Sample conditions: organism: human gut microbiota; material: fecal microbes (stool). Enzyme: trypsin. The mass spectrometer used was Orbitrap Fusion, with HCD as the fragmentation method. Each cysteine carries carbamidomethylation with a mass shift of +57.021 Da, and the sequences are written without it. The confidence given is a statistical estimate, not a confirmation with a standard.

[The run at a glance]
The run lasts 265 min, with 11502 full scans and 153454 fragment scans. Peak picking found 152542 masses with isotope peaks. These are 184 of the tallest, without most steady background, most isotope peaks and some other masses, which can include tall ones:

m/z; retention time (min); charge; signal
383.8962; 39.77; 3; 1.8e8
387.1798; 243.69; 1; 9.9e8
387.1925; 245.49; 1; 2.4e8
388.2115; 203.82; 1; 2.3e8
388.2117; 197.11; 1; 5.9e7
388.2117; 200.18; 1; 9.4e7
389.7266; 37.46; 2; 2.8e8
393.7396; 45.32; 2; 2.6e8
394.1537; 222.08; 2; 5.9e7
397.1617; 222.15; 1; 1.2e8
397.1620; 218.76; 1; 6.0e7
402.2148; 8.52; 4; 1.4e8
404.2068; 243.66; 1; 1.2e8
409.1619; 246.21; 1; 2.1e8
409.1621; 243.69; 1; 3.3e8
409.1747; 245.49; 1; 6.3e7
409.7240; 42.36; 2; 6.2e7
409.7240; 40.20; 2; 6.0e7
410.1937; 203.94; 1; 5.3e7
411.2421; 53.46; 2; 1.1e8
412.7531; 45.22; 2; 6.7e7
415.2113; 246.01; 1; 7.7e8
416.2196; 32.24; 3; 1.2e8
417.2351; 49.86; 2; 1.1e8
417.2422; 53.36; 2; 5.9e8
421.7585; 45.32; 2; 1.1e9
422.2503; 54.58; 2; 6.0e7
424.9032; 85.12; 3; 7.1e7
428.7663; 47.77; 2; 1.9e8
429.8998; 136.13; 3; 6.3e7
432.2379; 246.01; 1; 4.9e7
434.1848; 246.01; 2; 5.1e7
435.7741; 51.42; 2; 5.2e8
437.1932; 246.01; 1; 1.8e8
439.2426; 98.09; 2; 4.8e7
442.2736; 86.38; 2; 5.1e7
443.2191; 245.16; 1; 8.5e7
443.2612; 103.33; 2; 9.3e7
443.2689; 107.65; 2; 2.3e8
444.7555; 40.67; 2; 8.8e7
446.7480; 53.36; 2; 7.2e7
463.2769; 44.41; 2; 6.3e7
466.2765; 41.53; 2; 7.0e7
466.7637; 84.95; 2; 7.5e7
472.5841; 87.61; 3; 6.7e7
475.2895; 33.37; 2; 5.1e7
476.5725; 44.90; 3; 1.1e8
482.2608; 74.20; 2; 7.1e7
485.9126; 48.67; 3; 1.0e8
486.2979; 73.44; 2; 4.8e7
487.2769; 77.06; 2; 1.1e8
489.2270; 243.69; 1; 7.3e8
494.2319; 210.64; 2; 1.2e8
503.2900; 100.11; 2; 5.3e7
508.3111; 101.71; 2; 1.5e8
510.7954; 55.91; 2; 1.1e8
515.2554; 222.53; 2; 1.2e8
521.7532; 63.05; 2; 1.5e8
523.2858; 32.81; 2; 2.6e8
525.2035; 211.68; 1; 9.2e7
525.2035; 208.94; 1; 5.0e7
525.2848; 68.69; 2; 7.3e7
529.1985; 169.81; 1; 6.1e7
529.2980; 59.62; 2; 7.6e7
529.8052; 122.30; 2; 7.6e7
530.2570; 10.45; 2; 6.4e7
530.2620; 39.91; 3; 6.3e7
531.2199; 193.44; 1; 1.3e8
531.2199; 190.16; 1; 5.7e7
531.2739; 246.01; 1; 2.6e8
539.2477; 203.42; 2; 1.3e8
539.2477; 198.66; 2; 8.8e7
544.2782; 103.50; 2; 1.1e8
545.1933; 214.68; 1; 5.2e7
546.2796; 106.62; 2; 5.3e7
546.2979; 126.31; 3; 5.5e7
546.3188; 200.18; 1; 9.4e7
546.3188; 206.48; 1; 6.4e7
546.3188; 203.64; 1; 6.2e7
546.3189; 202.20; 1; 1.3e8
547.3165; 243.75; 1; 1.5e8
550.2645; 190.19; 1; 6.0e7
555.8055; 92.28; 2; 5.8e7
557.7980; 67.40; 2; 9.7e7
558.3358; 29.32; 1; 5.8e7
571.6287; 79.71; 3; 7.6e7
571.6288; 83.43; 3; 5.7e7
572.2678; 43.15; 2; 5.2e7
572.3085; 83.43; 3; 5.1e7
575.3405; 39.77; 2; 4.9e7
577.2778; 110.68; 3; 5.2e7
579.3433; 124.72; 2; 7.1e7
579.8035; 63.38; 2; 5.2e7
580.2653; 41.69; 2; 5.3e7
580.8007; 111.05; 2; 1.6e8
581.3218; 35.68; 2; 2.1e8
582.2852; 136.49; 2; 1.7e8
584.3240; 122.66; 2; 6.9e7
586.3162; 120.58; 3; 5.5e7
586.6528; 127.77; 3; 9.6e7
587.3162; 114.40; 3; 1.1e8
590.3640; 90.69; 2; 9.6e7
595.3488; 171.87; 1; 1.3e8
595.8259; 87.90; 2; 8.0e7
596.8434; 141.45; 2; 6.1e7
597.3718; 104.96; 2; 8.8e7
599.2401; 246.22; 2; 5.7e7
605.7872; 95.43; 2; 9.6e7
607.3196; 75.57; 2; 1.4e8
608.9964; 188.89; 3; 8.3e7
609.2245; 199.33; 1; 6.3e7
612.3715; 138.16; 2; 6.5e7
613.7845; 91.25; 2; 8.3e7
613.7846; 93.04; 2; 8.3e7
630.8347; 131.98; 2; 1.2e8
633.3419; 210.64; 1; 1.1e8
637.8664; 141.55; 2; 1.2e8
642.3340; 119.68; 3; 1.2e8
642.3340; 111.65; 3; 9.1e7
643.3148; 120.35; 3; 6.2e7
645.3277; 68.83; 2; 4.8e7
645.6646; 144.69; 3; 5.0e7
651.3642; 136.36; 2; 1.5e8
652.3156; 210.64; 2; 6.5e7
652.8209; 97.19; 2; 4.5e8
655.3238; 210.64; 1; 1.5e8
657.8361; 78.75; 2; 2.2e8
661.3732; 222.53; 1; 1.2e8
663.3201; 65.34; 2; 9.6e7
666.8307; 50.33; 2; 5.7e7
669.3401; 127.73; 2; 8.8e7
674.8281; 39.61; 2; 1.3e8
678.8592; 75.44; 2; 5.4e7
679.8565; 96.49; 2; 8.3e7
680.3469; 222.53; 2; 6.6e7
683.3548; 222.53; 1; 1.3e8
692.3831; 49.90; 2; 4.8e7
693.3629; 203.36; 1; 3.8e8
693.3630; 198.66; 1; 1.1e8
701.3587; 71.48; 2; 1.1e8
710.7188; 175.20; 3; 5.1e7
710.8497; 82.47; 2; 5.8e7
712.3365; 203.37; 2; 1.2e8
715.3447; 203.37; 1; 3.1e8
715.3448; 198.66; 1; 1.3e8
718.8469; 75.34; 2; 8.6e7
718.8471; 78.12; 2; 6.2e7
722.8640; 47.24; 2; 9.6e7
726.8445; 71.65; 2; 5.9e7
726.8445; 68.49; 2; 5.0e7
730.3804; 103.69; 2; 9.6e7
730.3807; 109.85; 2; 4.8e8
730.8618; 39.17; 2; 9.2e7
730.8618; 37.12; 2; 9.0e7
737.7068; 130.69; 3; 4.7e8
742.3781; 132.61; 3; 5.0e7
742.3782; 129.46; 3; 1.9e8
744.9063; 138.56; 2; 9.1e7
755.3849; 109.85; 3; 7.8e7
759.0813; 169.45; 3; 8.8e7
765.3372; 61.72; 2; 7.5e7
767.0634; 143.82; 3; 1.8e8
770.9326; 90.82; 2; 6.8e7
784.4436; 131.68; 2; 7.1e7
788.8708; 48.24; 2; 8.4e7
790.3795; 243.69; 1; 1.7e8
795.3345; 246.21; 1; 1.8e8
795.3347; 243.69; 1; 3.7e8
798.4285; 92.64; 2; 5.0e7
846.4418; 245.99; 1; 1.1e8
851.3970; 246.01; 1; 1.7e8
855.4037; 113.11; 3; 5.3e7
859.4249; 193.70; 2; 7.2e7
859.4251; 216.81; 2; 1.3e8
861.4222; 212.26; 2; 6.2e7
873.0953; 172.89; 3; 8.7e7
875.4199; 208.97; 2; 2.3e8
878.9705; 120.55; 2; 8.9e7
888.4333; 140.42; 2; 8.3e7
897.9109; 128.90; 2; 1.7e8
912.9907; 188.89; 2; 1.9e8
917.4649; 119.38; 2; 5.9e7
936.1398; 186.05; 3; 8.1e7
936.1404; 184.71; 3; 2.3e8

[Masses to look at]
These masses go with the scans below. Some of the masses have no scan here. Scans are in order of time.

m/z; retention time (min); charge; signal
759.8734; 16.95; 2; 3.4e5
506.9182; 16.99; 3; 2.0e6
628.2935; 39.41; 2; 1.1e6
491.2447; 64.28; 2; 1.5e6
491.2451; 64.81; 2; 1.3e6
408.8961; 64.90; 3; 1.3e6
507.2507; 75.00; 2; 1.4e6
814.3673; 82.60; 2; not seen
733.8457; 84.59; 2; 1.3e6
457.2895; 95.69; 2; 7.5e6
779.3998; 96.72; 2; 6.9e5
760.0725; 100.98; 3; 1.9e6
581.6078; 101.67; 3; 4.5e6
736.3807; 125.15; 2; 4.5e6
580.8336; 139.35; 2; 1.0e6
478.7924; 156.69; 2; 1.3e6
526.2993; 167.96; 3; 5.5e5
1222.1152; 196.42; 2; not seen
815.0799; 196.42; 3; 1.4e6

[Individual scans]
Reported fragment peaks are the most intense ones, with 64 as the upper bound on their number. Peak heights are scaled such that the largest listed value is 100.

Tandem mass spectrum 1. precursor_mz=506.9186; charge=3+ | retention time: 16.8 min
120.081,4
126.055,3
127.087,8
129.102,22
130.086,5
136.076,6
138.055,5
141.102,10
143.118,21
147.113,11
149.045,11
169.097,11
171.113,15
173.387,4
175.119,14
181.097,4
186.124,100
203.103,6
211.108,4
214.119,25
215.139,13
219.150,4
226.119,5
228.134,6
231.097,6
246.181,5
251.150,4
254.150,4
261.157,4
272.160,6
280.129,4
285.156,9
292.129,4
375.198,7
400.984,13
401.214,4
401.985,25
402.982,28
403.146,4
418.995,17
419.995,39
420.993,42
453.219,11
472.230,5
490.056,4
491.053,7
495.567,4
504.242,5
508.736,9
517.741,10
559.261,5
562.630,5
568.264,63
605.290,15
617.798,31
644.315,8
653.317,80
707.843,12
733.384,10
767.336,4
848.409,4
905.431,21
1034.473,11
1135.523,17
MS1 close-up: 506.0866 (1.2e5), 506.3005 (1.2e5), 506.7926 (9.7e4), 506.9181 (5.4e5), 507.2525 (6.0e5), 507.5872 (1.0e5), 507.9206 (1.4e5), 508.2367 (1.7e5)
Putative peptide: NVAVTEGDKTEAER
Estimated confidence: confident, 99%
Annotation: 143.118 int. VA-CO, 171.113 int. VA, 175.119 y1+, 186.124 a2+, 203.103 int. TE-CO, 214.119 b2+, 231.097 int. TE, 254.150 int. AVT-H2O, 272.160 int. AVT, 285.156 b3+, 375.198 y3+, 403.146 int. TEGD, 453.219 y8++, 504.242 y4+, 508.736 y9-H2O++, 517.741 y9++, 559.261 y10-H2O++, 568.264 y10++, 605.290 y5+, 617.798 y11++, 644.315 y12-H2O++, 653.317 y12++, 733.384 y6+, 848.409 y7+, 905.431 y8+, 1034.473 y9+, 1135.523 y10+

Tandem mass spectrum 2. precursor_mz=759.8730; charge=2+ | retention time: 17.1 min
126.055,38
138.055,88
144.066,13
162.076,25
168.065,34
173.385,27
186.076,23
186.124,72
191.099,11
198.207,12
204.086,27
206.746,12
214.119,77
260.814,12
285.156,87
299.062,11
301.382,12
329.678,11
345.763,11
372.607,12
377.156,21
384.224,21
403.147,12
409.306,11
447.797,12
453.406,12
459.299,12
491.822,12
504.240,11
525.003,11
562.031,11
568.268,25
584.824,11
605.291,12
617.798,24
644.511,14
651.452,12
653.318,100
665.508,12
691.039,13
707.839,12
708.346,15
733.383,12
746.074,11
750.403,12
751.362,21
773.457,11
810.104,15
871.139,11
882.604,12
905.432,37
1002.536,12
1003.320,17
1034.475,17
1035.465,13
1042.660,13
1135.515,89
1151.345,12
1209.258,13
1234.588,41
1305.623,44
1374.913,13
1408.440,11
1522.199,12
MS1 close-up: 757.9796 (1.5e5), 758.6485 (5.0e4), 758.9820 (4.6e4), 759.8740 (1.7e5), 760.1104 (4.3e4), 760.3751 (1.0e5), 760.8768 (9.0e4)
The same neutral mass as scan 1, at another charge and at about the same time. Shared peaks include that scan's y5+, y6+, y8+, y9+, y10+, y10++, y11++ and y12++.
Putative peptide: NVAVTEGDKTEAER
Estimated confidence: confident, 99%
Annotation: 186.124 a2+, 214.119 b2+, 285.156 b3+, 384.224 b4+, 403.147 int. TEGD, 504.240 y4+, 568.268 y10++, 605.291 y5+, 617.798 y11++, 653.318 y12++, 733.383 y6+, 751.362 precursor-NH3++, 905.432 y8+, 1034.475 y9+, 1135.515 y10+, 1234.588 y11+, 1305.623 y12+

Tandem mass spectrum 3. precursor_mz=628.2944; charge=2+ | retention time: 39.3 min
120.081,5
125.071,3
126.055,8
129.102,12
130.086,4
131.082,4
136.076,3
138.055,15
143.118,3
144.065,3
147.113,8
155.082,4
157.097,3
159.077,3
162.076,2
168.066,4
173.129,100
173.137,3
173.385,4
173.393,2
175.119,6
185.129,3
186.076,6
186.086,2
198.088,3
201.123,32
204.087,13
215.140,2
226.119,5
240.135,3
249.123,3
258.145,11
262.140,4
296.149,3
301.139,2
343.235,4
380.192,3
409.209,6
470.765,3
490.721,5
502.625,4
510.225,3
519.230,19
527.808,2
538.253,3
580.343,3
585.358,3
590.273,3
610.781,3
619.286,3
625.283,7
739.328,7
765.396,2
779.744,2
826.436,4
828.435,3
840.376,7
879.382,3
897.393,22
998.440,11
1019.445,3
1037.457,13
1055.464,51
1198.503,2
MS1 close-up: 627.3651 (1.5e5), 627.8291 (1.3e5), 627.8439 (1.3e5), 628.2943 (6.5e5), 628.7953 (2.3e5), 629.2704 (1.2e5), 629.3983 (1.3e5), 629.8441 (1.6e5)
Putative peptide: SLGTGTNSEFDK
Estimated confidence: confident, 99%
Annotation: 120.081 immonium F, 129.102 y1-H2O+, 130.086 y1-NH3+, 131.082 int. GT-CO, 147.113 y1+, 159.077 int. GT, 173.129 a2+, 201.123 b2+, 240.135 b3-H2O+, 258.145 b3+, 262.140 y2+, 409.209 y3+, 490.721 y9-H2O++, 519.230 y10-H2O++, 538.253 y4+, 619.286 precursor-H2O++, 625.283 y5+, 739.328 y6+, 840.376 y7+, 879.382 y8-H2O+, 897.393 y8+, 998.440 y9+, 1037.457 y10-H2O+, 1055.464 y10+

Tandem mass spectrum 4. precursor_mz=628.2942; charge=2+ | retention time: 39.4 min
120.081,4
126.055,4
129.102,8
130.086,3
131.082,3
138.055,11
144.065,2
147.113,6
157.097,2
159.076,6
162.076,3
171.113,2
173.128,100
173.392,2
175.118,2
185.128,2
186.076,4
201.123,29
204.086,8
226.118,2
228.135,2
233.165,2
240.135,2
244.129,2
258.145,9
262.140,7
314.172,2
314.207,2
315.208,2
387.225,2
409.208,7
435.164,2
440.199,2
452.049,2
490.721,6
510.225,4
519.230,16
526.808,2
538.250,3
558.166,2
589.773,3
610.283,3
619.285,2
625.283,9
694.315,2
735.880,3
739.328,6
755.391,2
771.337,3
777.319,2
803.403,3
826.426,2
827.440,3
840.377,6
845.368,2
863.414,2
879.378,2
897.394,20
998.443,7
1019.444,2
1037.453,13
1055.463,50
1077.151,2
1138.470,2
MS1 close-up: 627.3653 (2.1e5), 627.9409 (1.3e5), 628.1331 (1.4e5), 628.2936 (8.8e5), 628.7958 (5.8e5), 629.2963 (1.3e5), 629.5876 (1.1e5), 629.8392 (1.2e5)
The same precursor as scan 3 and at about the same time. Shared peaks include that scan's y3+, y4+, y5+, y6+, y7+, y8+, y9+ and y10+.
Putative peptide: SLGTGTNSEFDK
Estimated confidence: confident, 99%
Annotation: 120.081 immonium F, 129.102 y1-H2O+, 130.086 y1-NH3+, 131.082 int. GT-CO, 147.113 y1+, 159.076 int. GT, 171.113 int. LG, 173.128 a2+, 201.123 b2+, 240.135 b3-H2O+, 244.129 y2-H2O+, 258.145 b3+, 262.140 y2+, 409.208 y3+, 440.199 y8-H2O++, 490.721 y9-H2O++, 519.230 y10-H2O++, 538.250 y4+, 619.285 precursor-H2O++, 625.283 y5+, 739.328 y6+, 840.377 y7+, 879.378 y8-H2O+, 897.394 y8+, 998.443 y9+, 1037.453 y10-H2O+, 1055.463 y10+

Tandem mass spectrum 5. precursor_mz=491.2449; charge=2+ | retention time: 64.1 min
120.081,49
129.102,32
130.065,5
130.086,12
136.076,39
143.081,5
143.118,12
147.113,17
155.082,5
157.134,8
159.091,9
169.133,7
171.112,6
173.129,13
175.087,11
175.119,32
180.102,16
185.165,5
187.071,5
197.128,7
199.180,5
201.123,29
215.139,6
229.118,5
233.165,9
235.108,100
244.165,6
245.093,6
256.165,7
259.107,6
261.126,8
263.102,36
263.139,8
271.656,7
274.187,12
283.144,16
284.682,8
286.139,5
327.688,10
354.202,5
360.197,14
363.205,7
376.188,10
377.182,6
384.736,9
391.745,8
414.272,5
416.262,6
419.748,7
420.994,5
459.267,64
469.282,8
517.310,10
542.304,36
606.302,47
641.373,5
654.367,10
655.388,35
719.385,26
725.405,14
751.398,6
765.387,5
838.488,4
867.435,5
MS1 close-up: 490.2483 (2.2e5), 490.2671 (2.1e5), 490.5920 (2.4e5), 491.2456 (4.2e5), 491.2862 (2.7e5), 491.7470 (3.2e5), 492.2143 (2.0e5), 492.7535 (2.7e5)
Putative peptide: DFIM[+15.9949]GQVR
Estimated confidence: confident, 99%
Annotation: 120.081 immonium F, 175.119 y1+, 235.108 a2+, 245.093 b2-H2O+, 261.126 int. IM[+15.9949], 263.102 b2+, 274.187 y2+, 360.197 y6++, 376.188 b3+, 459.267 y4+, 542.304 y5-CH4SO+, 606.302 y5+, 655.388 y6-CH4SO+, 719.385 y6+

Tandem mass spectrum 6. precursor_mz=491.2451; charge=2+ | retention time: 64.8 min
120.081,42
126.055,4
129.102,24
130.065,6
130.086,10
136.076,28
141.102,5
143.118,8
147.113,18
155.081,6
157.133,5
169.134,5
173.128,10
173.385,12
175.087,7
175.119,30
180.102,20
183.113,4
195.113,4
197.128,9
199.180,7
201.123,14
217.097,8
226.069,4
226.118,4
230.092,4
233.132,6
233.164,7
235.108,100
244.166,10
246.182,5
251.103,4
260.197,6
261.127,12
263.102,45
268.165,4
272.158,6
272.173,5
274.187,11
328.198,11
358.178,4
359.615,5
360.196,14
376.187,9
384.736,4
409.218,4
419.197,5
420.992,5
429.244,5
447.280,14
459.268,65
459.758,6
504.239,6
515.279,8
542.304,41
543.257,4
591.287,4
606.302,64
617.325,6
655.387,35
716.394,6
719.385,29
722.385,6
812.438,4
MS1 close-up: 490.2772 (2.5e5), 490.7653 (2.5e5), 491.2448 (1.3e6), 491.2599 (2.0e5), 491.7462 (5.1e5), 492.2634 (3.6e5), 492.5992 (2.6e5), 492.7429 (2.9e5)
The same precursor as scan 5. Shared peaks include that scan's b2+, b3+, y1+, y2+, y4+, y5+, y6+ and y6++.
Putative peptide: DFIM[+15.9949]GQVR
Estimated confidence: confident, 99%
Annotation: 120.081 immonium F, 175.119 y1+, 233.132 int. IM[+15.9949]-CO, 235.108 a2+, 261.127 int. IM[+15.9949], 263.102 b2+, 274.187 y2+, 328.198 y6-CH4SO++, 358.178 b3-H2O+, 360.196 y6++, 376.187 b3+, 459.268 y4+, 542.304 y5-CH4SO+, 606.302 y5+, 655.387 y6-CH4SO+, 719.385 y6+

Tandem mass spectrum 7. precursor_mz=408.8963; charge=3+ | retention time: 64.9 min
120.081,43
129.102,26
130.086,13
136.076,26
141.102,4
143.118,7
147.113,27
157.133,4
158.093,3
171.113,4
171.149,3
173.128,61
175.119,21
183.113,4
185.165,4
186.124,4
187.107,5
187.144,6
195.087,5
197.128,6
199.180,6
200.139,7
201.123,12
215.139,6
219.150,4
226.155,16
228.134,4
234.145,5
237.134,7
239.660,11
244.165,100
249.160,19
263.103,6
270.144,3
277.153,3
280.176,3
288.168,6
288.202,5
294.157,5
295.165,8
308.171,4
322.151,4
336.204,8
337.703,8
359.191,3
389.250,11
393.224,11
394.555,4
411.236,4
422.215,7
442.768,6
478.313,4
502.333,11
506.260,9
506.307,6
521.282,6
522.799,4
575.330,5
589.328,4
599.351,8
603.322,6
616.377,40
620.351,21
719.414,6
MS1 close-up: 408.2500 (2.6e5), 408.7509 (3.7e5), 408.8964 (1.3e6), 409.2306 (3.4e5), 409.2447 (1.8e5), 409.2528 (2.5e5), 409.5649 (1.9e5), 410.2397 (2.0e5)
Putative peptide: VVHGINVFDPK
Estimated confidence: confident, 99%
Annotation: 120.081 immonium F, 129.102 y1-H2O+, 130.086 y1-NH3+, 147.113 y1+, 171.149 a2+, 226.155 y2-H2O+, 244.165 y2+, 294.157 int. VHG, 308.171 int. HGI, 336.204 b3+, 359.191 y3+, 393.224 b4+, 422.215 int. HGIN, 478.313 a5+, 506.260 y4+, 506.307 b5+, 603.322 b6-NH3+, 620.351 b6+, 719.414 b7+

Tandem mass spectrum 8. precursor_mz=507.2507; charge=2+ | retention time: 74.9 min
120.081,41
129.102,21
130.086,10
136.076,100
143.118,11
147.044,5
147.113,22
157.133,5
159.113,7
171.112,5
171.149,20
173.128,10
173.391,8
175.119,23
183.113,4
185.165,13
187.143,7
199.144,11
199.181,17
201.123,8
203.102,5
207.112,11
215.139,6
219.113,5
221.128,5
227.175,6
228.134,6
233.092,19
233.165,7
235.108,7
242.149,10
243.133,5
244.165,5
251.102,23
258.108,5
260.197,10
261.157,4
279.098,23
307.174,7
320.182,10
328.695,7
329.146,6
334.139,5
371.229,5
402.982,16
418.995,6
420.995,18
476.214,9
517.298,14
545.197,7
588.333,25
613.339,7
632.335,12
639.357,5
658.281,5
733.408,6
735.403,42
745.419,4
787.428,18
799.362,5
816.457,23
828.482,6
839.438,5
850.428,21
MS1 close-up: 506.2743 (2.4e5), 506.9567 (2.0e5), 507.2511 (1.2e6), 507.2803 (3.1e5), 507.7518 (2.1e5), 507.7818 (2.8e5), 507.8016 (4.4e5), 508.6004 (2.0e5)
Putative peptide: YDAFEQIK
Estimated confidence: confident, 98%
Annotation: 120.081 immonium F, 129.102 y1-H2O+, 130.086 y1-NH3+, 136.076 immonium Y, 147.113 y1+, 251.102 a2+, 260.197 y2+, 279.098 b2+, 334.139 int. DAF, 371.229 y3-NH3+, 476.214 int. AFEQ, 517.298 y4+, 735.403 y6+, 850.428 y7+

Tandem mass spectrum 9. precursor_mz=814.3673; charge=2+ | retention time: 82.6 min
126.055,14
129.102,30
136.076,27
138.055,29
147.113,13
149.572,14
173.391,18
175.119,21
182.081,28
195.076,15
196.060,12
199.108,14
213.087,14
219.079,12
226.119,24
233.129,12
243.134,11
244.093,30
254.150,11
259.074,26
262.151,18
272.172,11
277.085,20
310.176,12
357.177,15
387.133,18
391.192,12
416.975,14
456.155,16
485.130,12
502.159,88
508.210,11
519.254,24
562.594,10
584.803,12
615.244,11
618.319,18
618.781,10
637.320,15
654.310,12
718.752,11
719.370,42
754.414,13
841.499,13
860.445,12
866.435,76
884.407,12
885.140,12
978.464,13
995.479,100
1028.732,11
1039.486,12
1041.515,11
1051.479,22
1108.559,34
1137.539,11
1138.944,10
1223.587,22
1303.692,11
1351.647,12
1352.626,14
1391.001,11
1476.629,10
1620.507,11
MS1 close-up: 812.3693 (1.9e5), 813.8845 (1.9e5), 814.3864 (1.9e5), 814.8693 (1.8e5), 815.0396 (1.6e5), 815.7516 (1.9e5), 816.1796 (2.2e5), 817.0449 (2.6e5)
Putative peptide: EM[+15.9949]QDIEFTVQESR
Estimated confidence: confident, 99%
Annotation: 175.119 y1+, 213.087 b2-CH4SO+, 243.134 int. IE, 244.093 int. QD, 259.074 b2-H2O+, 262.151 y2+, 277.085 b2+, 357.177 int. QDI, 387.133 b3-H2O+, 391.192 y3+, 502.159 b4-H2O+, 519.254 y4+, 615.244 b5-H2O+, 618.319 y5+, 719.370 y6+, 866.435 y7+, 995.479 y8+, 1108.559 y9+, 1223.587 y10+, 1351.647 y11+

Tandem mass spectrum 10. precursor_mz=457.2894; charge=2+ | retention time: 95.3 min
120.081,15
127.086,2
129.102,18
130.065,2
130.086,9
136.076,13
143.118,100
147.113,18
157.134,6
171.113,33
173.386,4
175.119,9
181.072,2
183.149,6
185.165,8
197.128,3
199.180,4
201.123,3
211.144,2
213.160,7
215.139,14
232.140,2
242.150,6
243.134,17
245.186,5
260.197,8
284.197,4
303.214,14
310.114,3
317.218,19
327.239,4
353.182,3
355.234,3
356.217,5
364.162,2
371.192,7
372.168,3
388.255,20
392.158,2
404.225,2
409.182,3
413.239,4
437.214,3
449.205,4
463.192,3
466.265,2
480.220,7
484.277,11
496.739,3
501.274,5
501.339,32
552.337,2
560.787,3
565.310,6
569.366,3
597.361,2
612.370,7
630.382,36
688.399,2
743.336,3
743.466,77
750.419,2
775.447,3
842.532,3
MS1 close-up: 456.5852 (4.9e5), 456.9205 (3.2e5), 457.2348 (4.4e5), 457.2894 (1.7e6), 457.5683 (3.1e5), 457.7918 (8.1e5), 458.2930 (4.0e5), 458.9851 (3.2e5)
Putative peptide: AVLELAGLK
Estimated confidence: confident, 99%
Annotation: 129.102 y1-H2O+, 130.086 y1-NH3+, 143.118 a2+, 147.113 y1+, 171.113 b2+, 185.165 int. VL-CO, 213.160 int. VL, 215.139 int. LE-CO, 242.150 int. LAG, 243.134 int. LE, 260.197 y2+, 284.197 b3+, 317.218 y3+, 355.234 int. LAGL, 356.217 int. LEL, 371.192 int. ELAG, 388.255 y4+, 413.239 b4+, 501.339 y5+, 569.366 a6+, 597.361 b6+, 612.370 y6-H2O+, 630.382 y6+, 743.466 y7+, 842.532 y8+

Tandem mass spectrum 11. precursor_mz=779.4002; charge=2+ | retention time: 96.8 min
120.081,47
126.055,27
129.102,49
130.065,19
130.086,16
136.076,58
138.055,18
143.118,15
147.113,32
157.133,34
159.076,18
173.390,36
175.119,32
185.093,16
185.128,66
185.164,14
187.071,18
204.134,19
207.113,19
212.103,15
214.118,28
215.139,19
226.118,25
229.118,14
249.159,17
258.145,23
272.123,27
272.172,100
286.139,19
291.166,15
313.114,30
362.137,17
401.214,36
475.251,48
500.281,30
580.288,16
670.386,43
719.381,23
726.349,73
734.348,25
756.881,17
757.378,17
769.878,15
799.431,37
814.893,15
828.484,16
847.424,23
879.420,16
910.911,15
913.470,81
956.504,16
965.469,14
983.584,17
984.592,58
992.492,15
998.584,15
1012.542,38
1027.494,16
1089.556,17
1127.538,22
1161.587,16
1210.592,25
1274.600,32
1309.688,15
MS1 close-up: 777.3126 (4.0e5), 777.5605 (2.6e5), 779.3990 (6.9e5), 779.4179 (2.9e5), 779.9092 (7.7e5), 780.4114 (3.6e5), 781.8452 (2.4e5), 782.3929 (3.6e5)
Putative peptide: IAVDM[+15.9949]VNEGLVEPR
Estimated confidence: confident, 99%
Annotation: 157.133 a2+, 175.119 y1+, 185.128 b2+, 272.172 y2+, 286.139 int. AVD, 362.137 int. VDM[+15.9949], 401.214 y3+, 500.281 y4+, 580.288 y10++, 670.386 y6+, 799.431 y7+, 913.470 y8+, 1012.542 y9+, 1274.600 y11+

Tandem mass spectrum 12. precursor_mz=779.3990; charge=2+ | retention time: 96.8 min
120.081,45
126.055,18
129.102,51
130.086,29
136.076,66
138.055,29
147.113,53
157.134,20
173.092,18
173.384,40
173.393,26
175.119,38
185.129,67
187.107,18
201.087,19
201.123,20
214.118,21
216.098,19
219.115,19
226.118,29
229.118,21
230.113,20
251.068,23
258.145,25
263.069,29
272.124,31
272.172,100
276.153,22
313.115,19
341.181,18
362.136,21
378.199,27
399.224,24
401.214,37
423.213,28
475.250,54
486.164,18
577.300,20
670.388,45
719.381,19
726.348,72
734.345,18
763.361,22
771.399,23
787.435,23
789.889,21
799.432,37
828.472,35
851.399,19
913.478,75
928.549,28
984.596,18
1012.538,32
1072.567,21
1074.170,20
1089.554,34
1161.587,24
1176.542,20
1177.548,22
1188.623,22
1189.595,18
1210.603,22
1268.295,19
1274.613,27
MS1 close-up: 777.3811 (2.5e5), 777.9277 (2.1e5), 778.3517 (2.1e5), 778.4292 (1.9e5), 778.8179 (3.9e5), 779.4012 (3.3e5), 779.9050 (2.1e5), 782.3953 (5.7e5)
The same precursor as scan 11 and at about the same time. The peaks in common include that scan's y1+, y2+, y3+, y6+, y7+, y8+, y9+ and y11+.
Putative peptide: IAVDM[+15.9949]VNEGLVEPR
Estimated confidence: confident, 99%
Annotation: 157.134 a2+, 175.119 y1+, 185.129 b2+, 272.172 y2+, 362.136 int. VDM[+15.9949], 399.224 b4+, 401.214 y3+, 670.388 y6+, 799.432 y7+, 913.478 y8+, 1012.538 y9+, 1210.603 y11-CH4SO+, 1274.613 y11+

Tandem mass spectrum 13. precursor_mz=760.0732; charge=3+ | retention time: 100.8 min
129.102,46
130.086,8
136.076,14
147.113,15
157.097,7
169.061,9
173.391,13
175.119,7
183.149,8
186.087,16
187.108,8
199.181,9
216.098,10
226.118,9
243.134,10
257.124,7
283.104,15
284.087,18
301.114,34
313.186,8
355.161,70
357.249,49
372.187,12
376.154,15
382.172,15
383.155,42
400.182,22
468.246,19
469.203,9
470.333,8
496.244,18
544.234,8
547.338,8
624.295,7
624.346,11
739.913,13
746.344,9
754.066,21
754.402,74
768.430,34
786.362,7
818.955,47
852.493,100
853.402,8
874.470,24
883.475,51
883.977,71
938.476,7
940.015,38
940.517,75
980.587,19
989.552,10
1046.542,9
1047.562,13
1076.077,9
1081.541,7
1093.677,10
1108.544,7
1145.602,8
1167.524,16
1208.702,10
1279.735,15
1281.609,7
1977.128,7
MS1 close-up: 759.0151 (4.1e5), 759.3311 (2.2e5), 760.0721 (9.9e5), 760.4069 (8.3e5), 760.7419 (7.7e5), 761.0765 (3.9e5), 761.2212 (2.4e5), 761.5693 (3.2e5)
Putative peptide: QGDVIETGAQADIKPGNNLPLK
Estimated confidence: confident, 99%
Annotation: 129.102 y1-H2O+, 130.086 y1-NH3+, 147.113 y1+, 169.061 b2-NH3+, 186.087 b2+, 243.134 int. IE, 257.124 int. GAQ, 283.104 b3-H2O+, 284.087 b3-NH3+, 301.114 b3+, 357.249 y3+, 372.187 a4+, 382.172 b4-H2O+, 383.155 b4-NH3+, 400.182 b4+, 470.333 y4+, 496.244 b5-NH3+, 547.338 y10++, 624.295 b6-H2O+, 739.913 y14++, 754.066 precursor-H2O+++, 754.402 precursor-NH3+++, 768.430 y15++, 818.955 y16++, 852.493 y8+, 853.402 b9-H2O+, 874.470 y17-H2O++, 883.475 y17++, 883.977 y17++ isotope, 940.015 y18++, 940.517 y18++ isotope, 980.587 y9+, 989.552 y19++, 1093.677 y10+, 1167.524 b12-H2O+, 1208.702 y11+, 1279.735 y12+

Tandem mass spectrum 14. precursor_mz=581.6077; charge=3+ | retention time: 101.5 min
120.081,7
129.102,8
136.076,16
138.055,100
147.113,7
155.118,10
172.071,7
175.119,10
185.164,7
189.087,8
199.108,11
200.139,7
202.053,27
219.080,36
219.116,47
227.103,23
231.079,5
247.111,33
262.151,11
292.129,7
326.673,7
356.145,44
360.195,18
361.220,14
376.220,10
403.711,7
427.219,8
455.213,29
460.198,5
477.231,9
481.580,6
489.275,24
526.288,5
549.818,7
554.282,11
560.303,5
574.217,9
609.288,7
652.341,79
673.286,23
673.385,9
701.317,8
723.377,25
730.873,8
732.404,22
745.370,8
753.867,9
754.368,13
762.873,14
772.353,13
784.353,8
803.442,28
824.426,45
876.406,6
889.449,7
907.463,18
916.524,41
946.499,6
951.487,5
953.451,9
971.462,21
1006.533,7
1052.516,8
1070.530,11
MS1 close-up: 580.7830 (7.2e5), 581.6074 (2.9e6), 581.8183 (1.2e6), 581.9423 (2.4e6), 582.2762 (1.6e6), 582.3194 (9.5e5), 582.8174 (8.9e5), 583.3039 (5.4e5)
Putative peptide: not identified

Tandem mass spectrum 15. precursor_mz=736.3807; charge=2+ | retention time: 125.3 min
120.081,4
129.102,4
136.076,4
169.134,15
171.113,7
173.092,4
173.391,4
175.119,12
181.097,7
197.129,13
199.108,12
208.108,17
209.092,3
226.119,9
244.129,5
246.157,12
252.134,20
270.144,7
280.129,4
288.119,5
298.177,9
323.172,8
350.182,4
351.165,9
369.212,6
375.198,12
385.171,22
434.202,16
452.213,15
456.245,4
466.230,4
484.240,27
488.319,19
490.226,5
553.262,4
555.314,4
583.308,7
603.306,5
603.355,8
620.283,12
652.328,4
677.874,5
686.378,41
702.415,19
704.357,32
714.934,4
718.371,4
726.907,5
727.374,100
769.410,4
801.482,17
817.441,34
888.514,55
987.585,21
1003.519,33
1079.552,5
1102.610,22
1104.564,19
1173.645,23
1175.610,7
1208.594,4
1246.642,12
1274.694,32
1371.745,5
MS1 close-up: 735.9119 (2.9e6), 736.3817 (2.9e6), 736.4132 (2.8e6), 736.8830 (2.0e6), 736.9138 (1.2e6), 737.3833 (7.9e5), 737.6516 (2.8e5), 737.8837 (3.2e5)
Putative peptide: QPAATWLTLDEAR
Estimated confidence: confident, 99%
Annotation: 173.092 int. AT, 175.119 y1+, 208.108 b2-H2O+, 209.092 b2-NH3+, 226.119 b2+, 244.129 int. AAT, 246.157 y2+, 280.129 b3-NH3+, 350.182 b4-H2O+, 351.165 b4-NH3+, 375.198 y3+, 452.213 b5-NH3+, 490.226 y4+, 603.306 y5+, 704.357 y6+, 727.374 precursor-H2O++, 817.441 y7+, 1003.519 y8+, 1079.552 b10-H2O+, 1104.564 y9+, 1175.610 y10+, 1208.594 b11-H2O+, 1246.642 y11+
Probable co-eluting peptide: VPTADVSVVDLTVR, charge 2, m/z 735.91; its peaks: 197.129 b2+, 298.177 b3+, 369.212 b4+, 484.240 b5+, 488.319 y4+, 583.308 b6+, 702.415 y6+, 769.410 b8+, 801.482 y7+, 888.514 y8+, 987.585 y9+, 1102.610 y10+, 1173.645 y11+, 1274.694 y12+, 1371.745 y13+

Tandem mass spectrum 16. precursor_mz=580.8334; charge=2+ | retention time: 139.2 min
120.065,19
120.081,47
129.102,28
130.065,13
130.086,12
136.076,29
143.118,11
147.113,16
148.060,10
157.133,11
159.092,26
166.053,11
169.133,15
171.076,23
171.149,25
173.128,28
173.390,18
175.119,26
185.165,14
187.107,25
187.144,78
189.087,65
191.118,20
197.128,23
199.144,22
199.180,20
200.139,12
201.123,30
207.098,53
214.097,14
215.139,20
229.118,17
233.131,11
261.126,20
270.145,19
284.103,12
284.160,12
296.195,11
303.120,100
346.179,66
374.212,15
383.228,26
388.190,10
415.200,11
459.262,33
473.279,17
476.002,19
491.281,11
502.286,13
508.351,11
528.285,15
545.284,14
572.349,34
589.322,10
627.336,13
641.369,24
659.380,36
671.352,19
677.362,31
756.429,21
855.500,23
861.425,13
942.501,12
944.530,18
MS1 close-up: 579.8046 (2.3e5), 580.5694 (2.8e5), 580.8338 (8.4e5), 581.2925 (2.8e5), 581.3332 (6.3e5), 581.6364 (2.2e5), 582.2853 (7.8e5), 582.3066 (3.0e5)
Putative peptide: VVM[+15.9949]LLSPVVST
Estimated confidence: confident, 99%
Annotation: 120.065 y1+, 171.149 a2+, 189.087 y2-H2O+, 199.144 b2+, 207.098 y2+, 284.160 int. SPV, 296.195 int. PVV, 346.179 b3+, 374.212 int. M[+15.9949]LL, 383.228 int. SPVV, 459.262 b4+, 473.279 int. VM[+15.9949]LL, 502.286 y5+, 508.351 b5-CH4SO+, 572.349 b5+, 589.322 y6+, 641.369 b6-H2O+, 659.380 b6+, 756.429 b7+, 855.500 b8+

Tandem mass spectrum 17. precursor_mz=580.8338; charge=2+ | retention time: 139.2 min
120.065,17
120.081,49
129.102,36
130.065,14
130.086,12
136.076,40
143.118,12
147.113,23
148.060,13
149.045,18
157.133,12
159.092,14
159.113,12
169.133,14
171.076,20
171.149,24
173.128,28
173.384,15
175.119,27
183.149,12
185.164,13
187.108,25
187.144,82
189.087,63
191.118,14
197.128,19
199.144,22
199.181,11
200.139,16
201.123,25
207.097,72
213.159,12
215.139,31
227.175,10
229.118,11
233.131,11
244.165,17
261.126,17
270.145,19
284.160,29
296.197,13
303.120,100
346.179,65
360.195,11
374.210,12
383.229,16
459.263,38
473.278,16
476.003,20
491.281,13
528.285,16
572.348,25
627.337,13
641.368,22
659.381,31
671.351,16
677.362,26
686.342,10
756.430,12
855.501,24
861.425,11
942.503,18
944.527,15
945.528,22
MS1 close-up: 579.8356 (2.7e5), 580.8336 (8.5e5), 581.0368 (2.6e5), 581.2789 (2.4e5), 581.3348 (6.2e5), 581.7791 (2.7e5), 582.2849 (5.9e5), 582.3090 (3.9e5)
The same precursor as scan 16 and at about the same time. Recurring here: scan 16's b3+, b4+, b5+, b6+, b7+, b8+, y1+ and y2+.
Putative peptide: VVM[+15.9949]LLSPVVST
Estimated confidence: confident, 99%
Annotation: 120.065 y1+, 171.149 a2+, 189.087 y2-H2O+, 199.144 b2+, 207.097 y2+, 284.160 int. SPV, 296.197 int. PVV, 346.179 b3+, 360.195 int. VM[+15.9949]L, 374.210 int. M[+15.9949]LL, 383.229 int. SPVV, 459.263 b4+, 473.278 int. VM[+15.9949]LL, 572.348 b5+, 641.368 b6-H2O+, 659.381 b6+, 756.430 b7+, 855.501 b8+

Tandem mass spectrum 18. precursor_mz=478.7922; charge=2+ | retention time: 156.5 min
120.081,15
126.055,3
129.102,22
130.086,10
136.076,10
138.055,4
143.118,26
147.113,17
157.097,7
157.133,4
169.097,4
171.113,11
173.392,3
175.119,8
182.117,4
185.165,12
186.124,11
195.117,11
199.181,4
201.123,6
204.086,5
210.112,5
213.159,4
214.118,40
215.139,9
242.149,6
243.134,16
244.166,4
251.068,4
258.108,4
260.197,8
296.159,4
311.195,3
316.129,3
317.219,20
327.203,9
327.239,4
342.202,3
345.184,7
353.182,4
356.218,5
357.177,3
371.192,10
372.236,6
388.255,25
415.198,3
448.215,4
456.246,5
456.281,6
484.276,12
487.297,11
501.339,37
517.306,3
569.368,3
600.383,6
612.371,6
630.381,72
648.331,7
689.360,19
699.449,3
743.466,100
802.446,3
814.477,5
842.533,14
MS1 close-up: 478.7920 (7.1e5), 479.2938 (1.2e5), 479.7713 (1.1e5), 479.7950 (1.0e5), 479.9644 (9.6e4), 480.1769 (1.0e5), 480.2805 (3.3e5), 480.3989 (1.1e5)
Against scan 10, this peptide measures about 43.01 Da heavier. Recurring here: scan 10's y1+, y2+, y3+, y4+, y5+, y6+, y7+ and y8+. Moved by the same mass: scan 10's b2+ to 214.118, b3+ to 327.203, b4+ to 456.246.
Putative peptide: [+43.0058]-AVLELAGLK
Estimated confidence: fairly confident, 85%
Annotation: 129.102 y1-H2O+, 130.086 y1-NH3+, 143.118 int. GL-CO, 147.113 y1+, 171.113 int. GL, 185.165 int. VL-CO, 186.124 a2+, 213.159 int. VL, 214.118 b2+, 215.139 int. LE-CO, 242.149 int. LAG, 243.134 int. LE, 260.197 y2+, 317.219 y3+, 327.203 b3+, 342.202 int. VLE, 356.218 int. LEL, 371.192 int. ELAG, 372.236 y7++, 388.255 y4+, 456.246 b4+, 501.339 y5+, 612.371 y6-H2O+, 630.381 y6+, 743.466 y7+, 842.533 y8+

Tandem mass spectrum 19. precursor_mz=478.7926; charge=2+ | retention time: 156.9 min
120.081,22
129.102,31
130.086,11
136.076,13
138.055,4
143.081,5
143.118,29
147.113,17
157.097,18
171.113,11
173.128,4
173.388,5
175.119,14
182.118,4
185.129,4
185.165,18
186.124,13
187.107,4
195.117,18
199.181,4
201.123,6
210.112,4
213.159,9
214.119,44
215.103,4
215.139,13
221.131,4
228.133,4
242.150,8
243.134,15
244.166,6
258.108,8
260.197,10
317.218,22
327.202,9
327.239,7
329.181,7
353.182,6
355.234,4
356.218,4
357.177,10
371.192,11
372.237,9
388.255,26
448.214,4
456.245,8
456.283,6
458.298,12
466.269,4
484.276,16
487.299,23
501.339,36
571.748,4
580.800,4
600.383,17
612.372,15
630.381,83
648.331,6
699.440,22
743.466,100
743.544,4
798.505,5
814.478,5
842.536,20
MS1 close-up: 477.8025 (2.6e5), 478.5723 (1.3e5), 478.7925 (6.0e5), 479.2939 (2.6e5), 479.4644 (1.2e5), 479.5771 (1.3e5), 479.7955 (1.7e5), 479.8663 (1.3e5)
Same precursor as scan 18 and at about the same time. Recurring here: that scan's y2+, y3+, y4+, y5+, y6+, y7+, y7++ and y8+.
Putative peptide: [+43.0058]-AVLELAGLK
Estimated confidence: fairly confident, 85%
Annotation: 129.102 y1-H2O+, 130.086 y1-NH3+, 143.118 int. GL-CO, 147.113 y1+, 171.113 int. GL, 185.129 int. LA, 185.165 int. VL-CO, 186.124 a2+, 213.159 int. VL, 214.119 b2+, 215.139 int. LE-CO, 242.150 int. LAG, 243.134 int. LE, 260.197 y2+, 317.218 y3+, 327.202 b3+, 355.234 int. LAGL, 356.218 int. LEL, 371.192 int. ELAG, 372.237 y7++, 388.255 y4+, 456.245 b4+, 501.339 y5+, 612.372 y6-H2O+, 630.381 y6+, 743.466 y7+, 842.536 y8+

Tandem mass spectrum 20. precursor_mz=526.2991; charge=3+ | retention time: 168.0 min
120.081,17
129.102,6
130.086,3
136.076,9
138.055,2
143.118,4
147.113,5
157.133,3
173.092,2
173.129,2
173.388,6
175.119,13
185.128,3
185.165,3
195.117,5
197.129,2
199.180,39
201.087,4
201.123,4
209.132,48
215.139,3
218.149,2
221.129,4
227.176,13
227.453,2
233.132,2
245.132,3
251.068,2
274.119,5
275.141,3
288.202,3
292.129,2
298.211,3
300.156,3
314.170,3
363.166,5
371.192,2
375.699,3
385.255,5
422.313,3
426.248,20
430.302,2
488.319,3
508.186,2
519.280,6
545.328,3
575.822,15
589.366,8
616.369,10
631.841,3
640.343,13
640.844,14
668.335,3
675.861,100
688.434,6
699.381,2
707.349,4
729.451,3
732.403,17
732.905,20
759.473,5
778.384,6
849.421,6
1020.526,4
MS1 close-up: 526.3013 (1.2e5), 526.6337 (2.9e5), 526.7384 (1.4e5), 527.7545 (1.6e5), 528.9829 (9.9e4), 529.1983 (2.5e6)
Putative peptide: LLAEIADYFRPIR
Estimated confidence: confident, 99%
Annotation: 120.081 immonium F, 136.076 immonium Y, 157.133 int. LA-CO, 173.092 int. AE-CO, 175.119 y1+, 185.128 int. LA, 199.180 a2+, 201.087 int. AE, 227.176 b2+, 288.202 y2+, 298.211 b3+, 300.156 int. IAD, 314.170 int. LAE, 385.255 y3+, 426.248 y6++, 519.280 y8++, 575.822 y9++, 640.343 y10++, 640.844 y10++ isotope, 675.861 y11++, 732.403 y12++, 732.905 y12++ isotope, 1020.526 y8-NH3+

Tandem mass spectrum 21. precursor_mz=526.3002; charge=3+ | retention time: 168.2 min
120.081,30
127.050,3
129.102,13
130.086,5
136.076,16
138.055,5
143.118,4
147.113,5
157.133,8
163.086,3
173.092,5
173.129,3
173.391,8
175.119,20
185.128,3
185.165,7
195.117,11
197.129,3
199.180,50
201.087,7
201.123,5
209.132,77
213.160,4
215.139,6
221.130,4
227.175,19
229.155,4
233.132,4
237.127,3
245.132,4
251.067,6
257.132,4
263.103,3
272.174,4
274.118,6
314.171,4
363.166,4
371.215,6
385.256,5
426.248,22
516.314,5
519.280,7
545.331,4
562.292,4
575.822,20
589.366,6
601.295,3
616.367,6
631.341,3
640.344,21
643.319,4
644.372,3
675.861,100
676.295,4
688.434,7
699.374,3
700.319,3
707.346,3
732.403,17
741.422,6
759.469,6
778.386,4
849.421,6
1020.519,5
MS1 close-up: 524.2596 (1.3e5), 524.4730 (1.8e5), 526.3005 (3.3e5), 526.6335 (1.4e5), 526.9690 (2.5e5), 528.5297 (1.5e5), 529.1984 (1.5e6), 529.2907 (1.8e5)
The same precursor as scan 20 and at about the same time. Recurring here: that scan's y1+, y3+, y6++, y8++, y9++, y10++, y11++ and y12++.
Putative peptide: LLAEIADYFRPIR
Estimated confidence: confident, 99%
Annotation: 120.081 immonium F, 136.076 immonium Y, 157.133 int. LA-CO, 173.092 int. AE-CO, 175.119 y1+, 185.128 int. LA, 199.180 a2+, 201.087 int. AE, 227.175 b2+, 314.171 int. LAE, 385.256 y3+, 426.248 y6++, 519.280 y8++, 575.822 y9++, 631.341 y10-H2O++, 640.344 y10++, 675.861 y11++, 732.403 y12++, 1020.519 y8-NH3+

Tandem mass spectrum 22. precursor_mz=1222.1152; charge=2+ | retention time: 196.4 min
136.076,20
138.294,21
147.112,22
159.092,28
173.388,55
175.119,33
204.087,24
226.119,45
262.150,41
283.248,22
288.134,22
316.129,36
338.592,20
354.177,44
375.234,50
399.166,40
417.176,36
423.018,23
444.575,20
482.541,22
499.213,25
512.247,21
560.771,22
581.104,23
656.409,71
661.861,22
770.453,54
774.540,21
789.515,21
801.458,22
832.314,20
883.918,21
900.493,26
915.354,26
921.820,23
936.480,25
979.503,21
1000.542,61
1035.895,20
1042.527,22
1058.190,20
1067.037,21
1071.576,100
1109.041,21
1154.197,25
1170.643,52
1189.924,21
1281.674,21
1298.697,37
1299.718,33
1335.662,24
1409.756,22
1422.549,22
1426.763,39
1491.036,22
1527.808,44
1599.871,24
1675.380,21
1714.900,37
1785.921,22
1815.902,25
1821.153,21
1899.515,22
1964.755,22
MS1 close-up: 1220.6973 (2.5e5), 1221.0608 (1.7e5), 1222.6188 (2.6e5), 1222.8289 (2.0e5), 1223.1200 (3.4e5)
Putative peptide: WETIEAWTQQVATENPALISR
Estimated confidence: confident, 99%
Annotation: 159.092 immonium W, 175.119 y1+, 262.150 y2+, 288.134 a2+, 316.129 b2+, 375.234 y3+, 399.166 b3-H2O+, 417.176 b3+, 512.247 b4-H2O+, 656.409 y6+, 770.453 y7+, 1000.542 y9+, 1071.576 y10+, 1170.643 y11+, 1281.674 y12-NH3+, 1298.697 y12+, 1426.763 y13+, 1527.808 y14+

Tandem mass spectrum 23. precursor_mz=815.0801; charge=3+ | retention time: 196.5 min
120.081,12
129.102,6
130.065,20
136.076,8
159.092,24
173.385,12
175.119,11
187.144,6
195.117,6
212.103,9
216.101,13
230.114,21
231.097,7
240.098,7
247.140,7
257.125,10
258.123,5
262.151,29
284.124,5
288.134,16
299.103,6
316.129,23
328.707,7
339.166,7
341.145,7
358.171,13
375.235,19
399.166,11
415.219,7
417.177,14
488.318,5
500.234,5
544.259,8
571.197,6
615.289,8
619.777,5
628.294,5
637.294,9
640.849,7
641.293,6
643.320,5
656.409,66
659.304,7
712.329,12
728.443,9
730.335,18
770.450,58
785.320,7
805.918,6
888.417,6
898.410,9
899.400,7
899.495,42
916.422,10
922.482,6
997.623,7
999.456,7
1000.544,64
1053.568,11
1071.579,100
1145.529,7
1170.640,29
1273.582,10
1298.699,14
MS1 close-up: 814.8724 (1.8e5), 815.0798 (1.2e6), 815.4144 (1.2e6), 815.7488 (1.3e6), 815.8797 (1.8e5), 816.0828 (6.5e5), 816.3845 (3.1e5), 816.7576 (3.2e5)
The same neutral mass as scan 22, at another charge and at about the same time. Shared peaks include scan 22's y2+, y3+, y6+, y7+, y9+, y10+, y11+ and y12+.
Putative peptide: WETIEAWTQQVATENPALISR
Estimated confidence: confident, 99%
Annotation: 159.092 immonium W, 175.119 y1+, 212.103 int. NP, 230.114 int. TQ, 231.097 int. ET, 257.125 int. QQ, 258.123 int. AW, 262.151 y2+, 288.134 a2+, 316.129 b2+, 328.707 y6++, 341.145 int. ENP, 358.171 int. TQQ, 375.235 y3+, 399.166 b3-H2O+, 415.219 int. TIEA, 417.177 b3+, 488.318 y4+, 640.849 y12-H2O++, 641.293 b5-H2O+, 656.409 y6+, 659.304 b5+, 712.329 b6-H2O+, 730.335 b6+, 770.450 y7+, 898.410 b7-H2O+, 899.495 y8+, 916.422 b7+, 999.456 b8-H2O+, 1000.544 y9+, 1053.568 y10-H2O+, 1071.579 y10+, 1145.529 b9+, 1170.640 y11+, 1273.582 b10+, 1298.699 y12+

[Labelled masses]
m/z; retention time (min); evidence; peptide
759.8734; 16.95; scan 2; NVAVTEGDKTEAER
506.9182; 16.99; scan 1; NVAVTEGDKTEAER
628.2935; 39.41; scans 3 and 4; SLGTGTNSEFDK
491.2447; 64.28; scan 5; DFIM[+15.9949]GQVR
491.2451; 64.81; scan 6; DFIM[+15.9949]GQVR
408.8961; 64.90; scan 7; VVHGINVFDPK
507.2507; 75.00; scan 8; YDAFEQIK
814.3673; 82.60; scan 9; EM[+15.9949]QDIEFTVQESR
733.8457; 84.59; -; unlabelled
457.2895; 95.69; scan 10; AVLELAGLK
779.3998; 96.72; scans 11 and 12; IAVDM[+15.9949]VNEGLVEPR
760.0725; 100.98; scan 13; QGDVIETGAQADIKPGNNLPLK
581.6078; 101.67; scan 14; unlabelled
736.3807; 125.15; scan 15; QPAATWLTLDEAR
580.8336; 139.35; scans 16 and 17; VVM[+15.9949]LLSPVVST
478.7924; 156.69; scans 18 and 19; [+43.0058]-AVLELAGLK
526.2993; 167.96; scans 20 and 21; LLAEIADYFRPIR
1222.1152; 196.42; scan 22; WETIEAWTQQVATENPALISR
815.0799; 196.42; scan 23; WETIEAWTQQVATENPALISR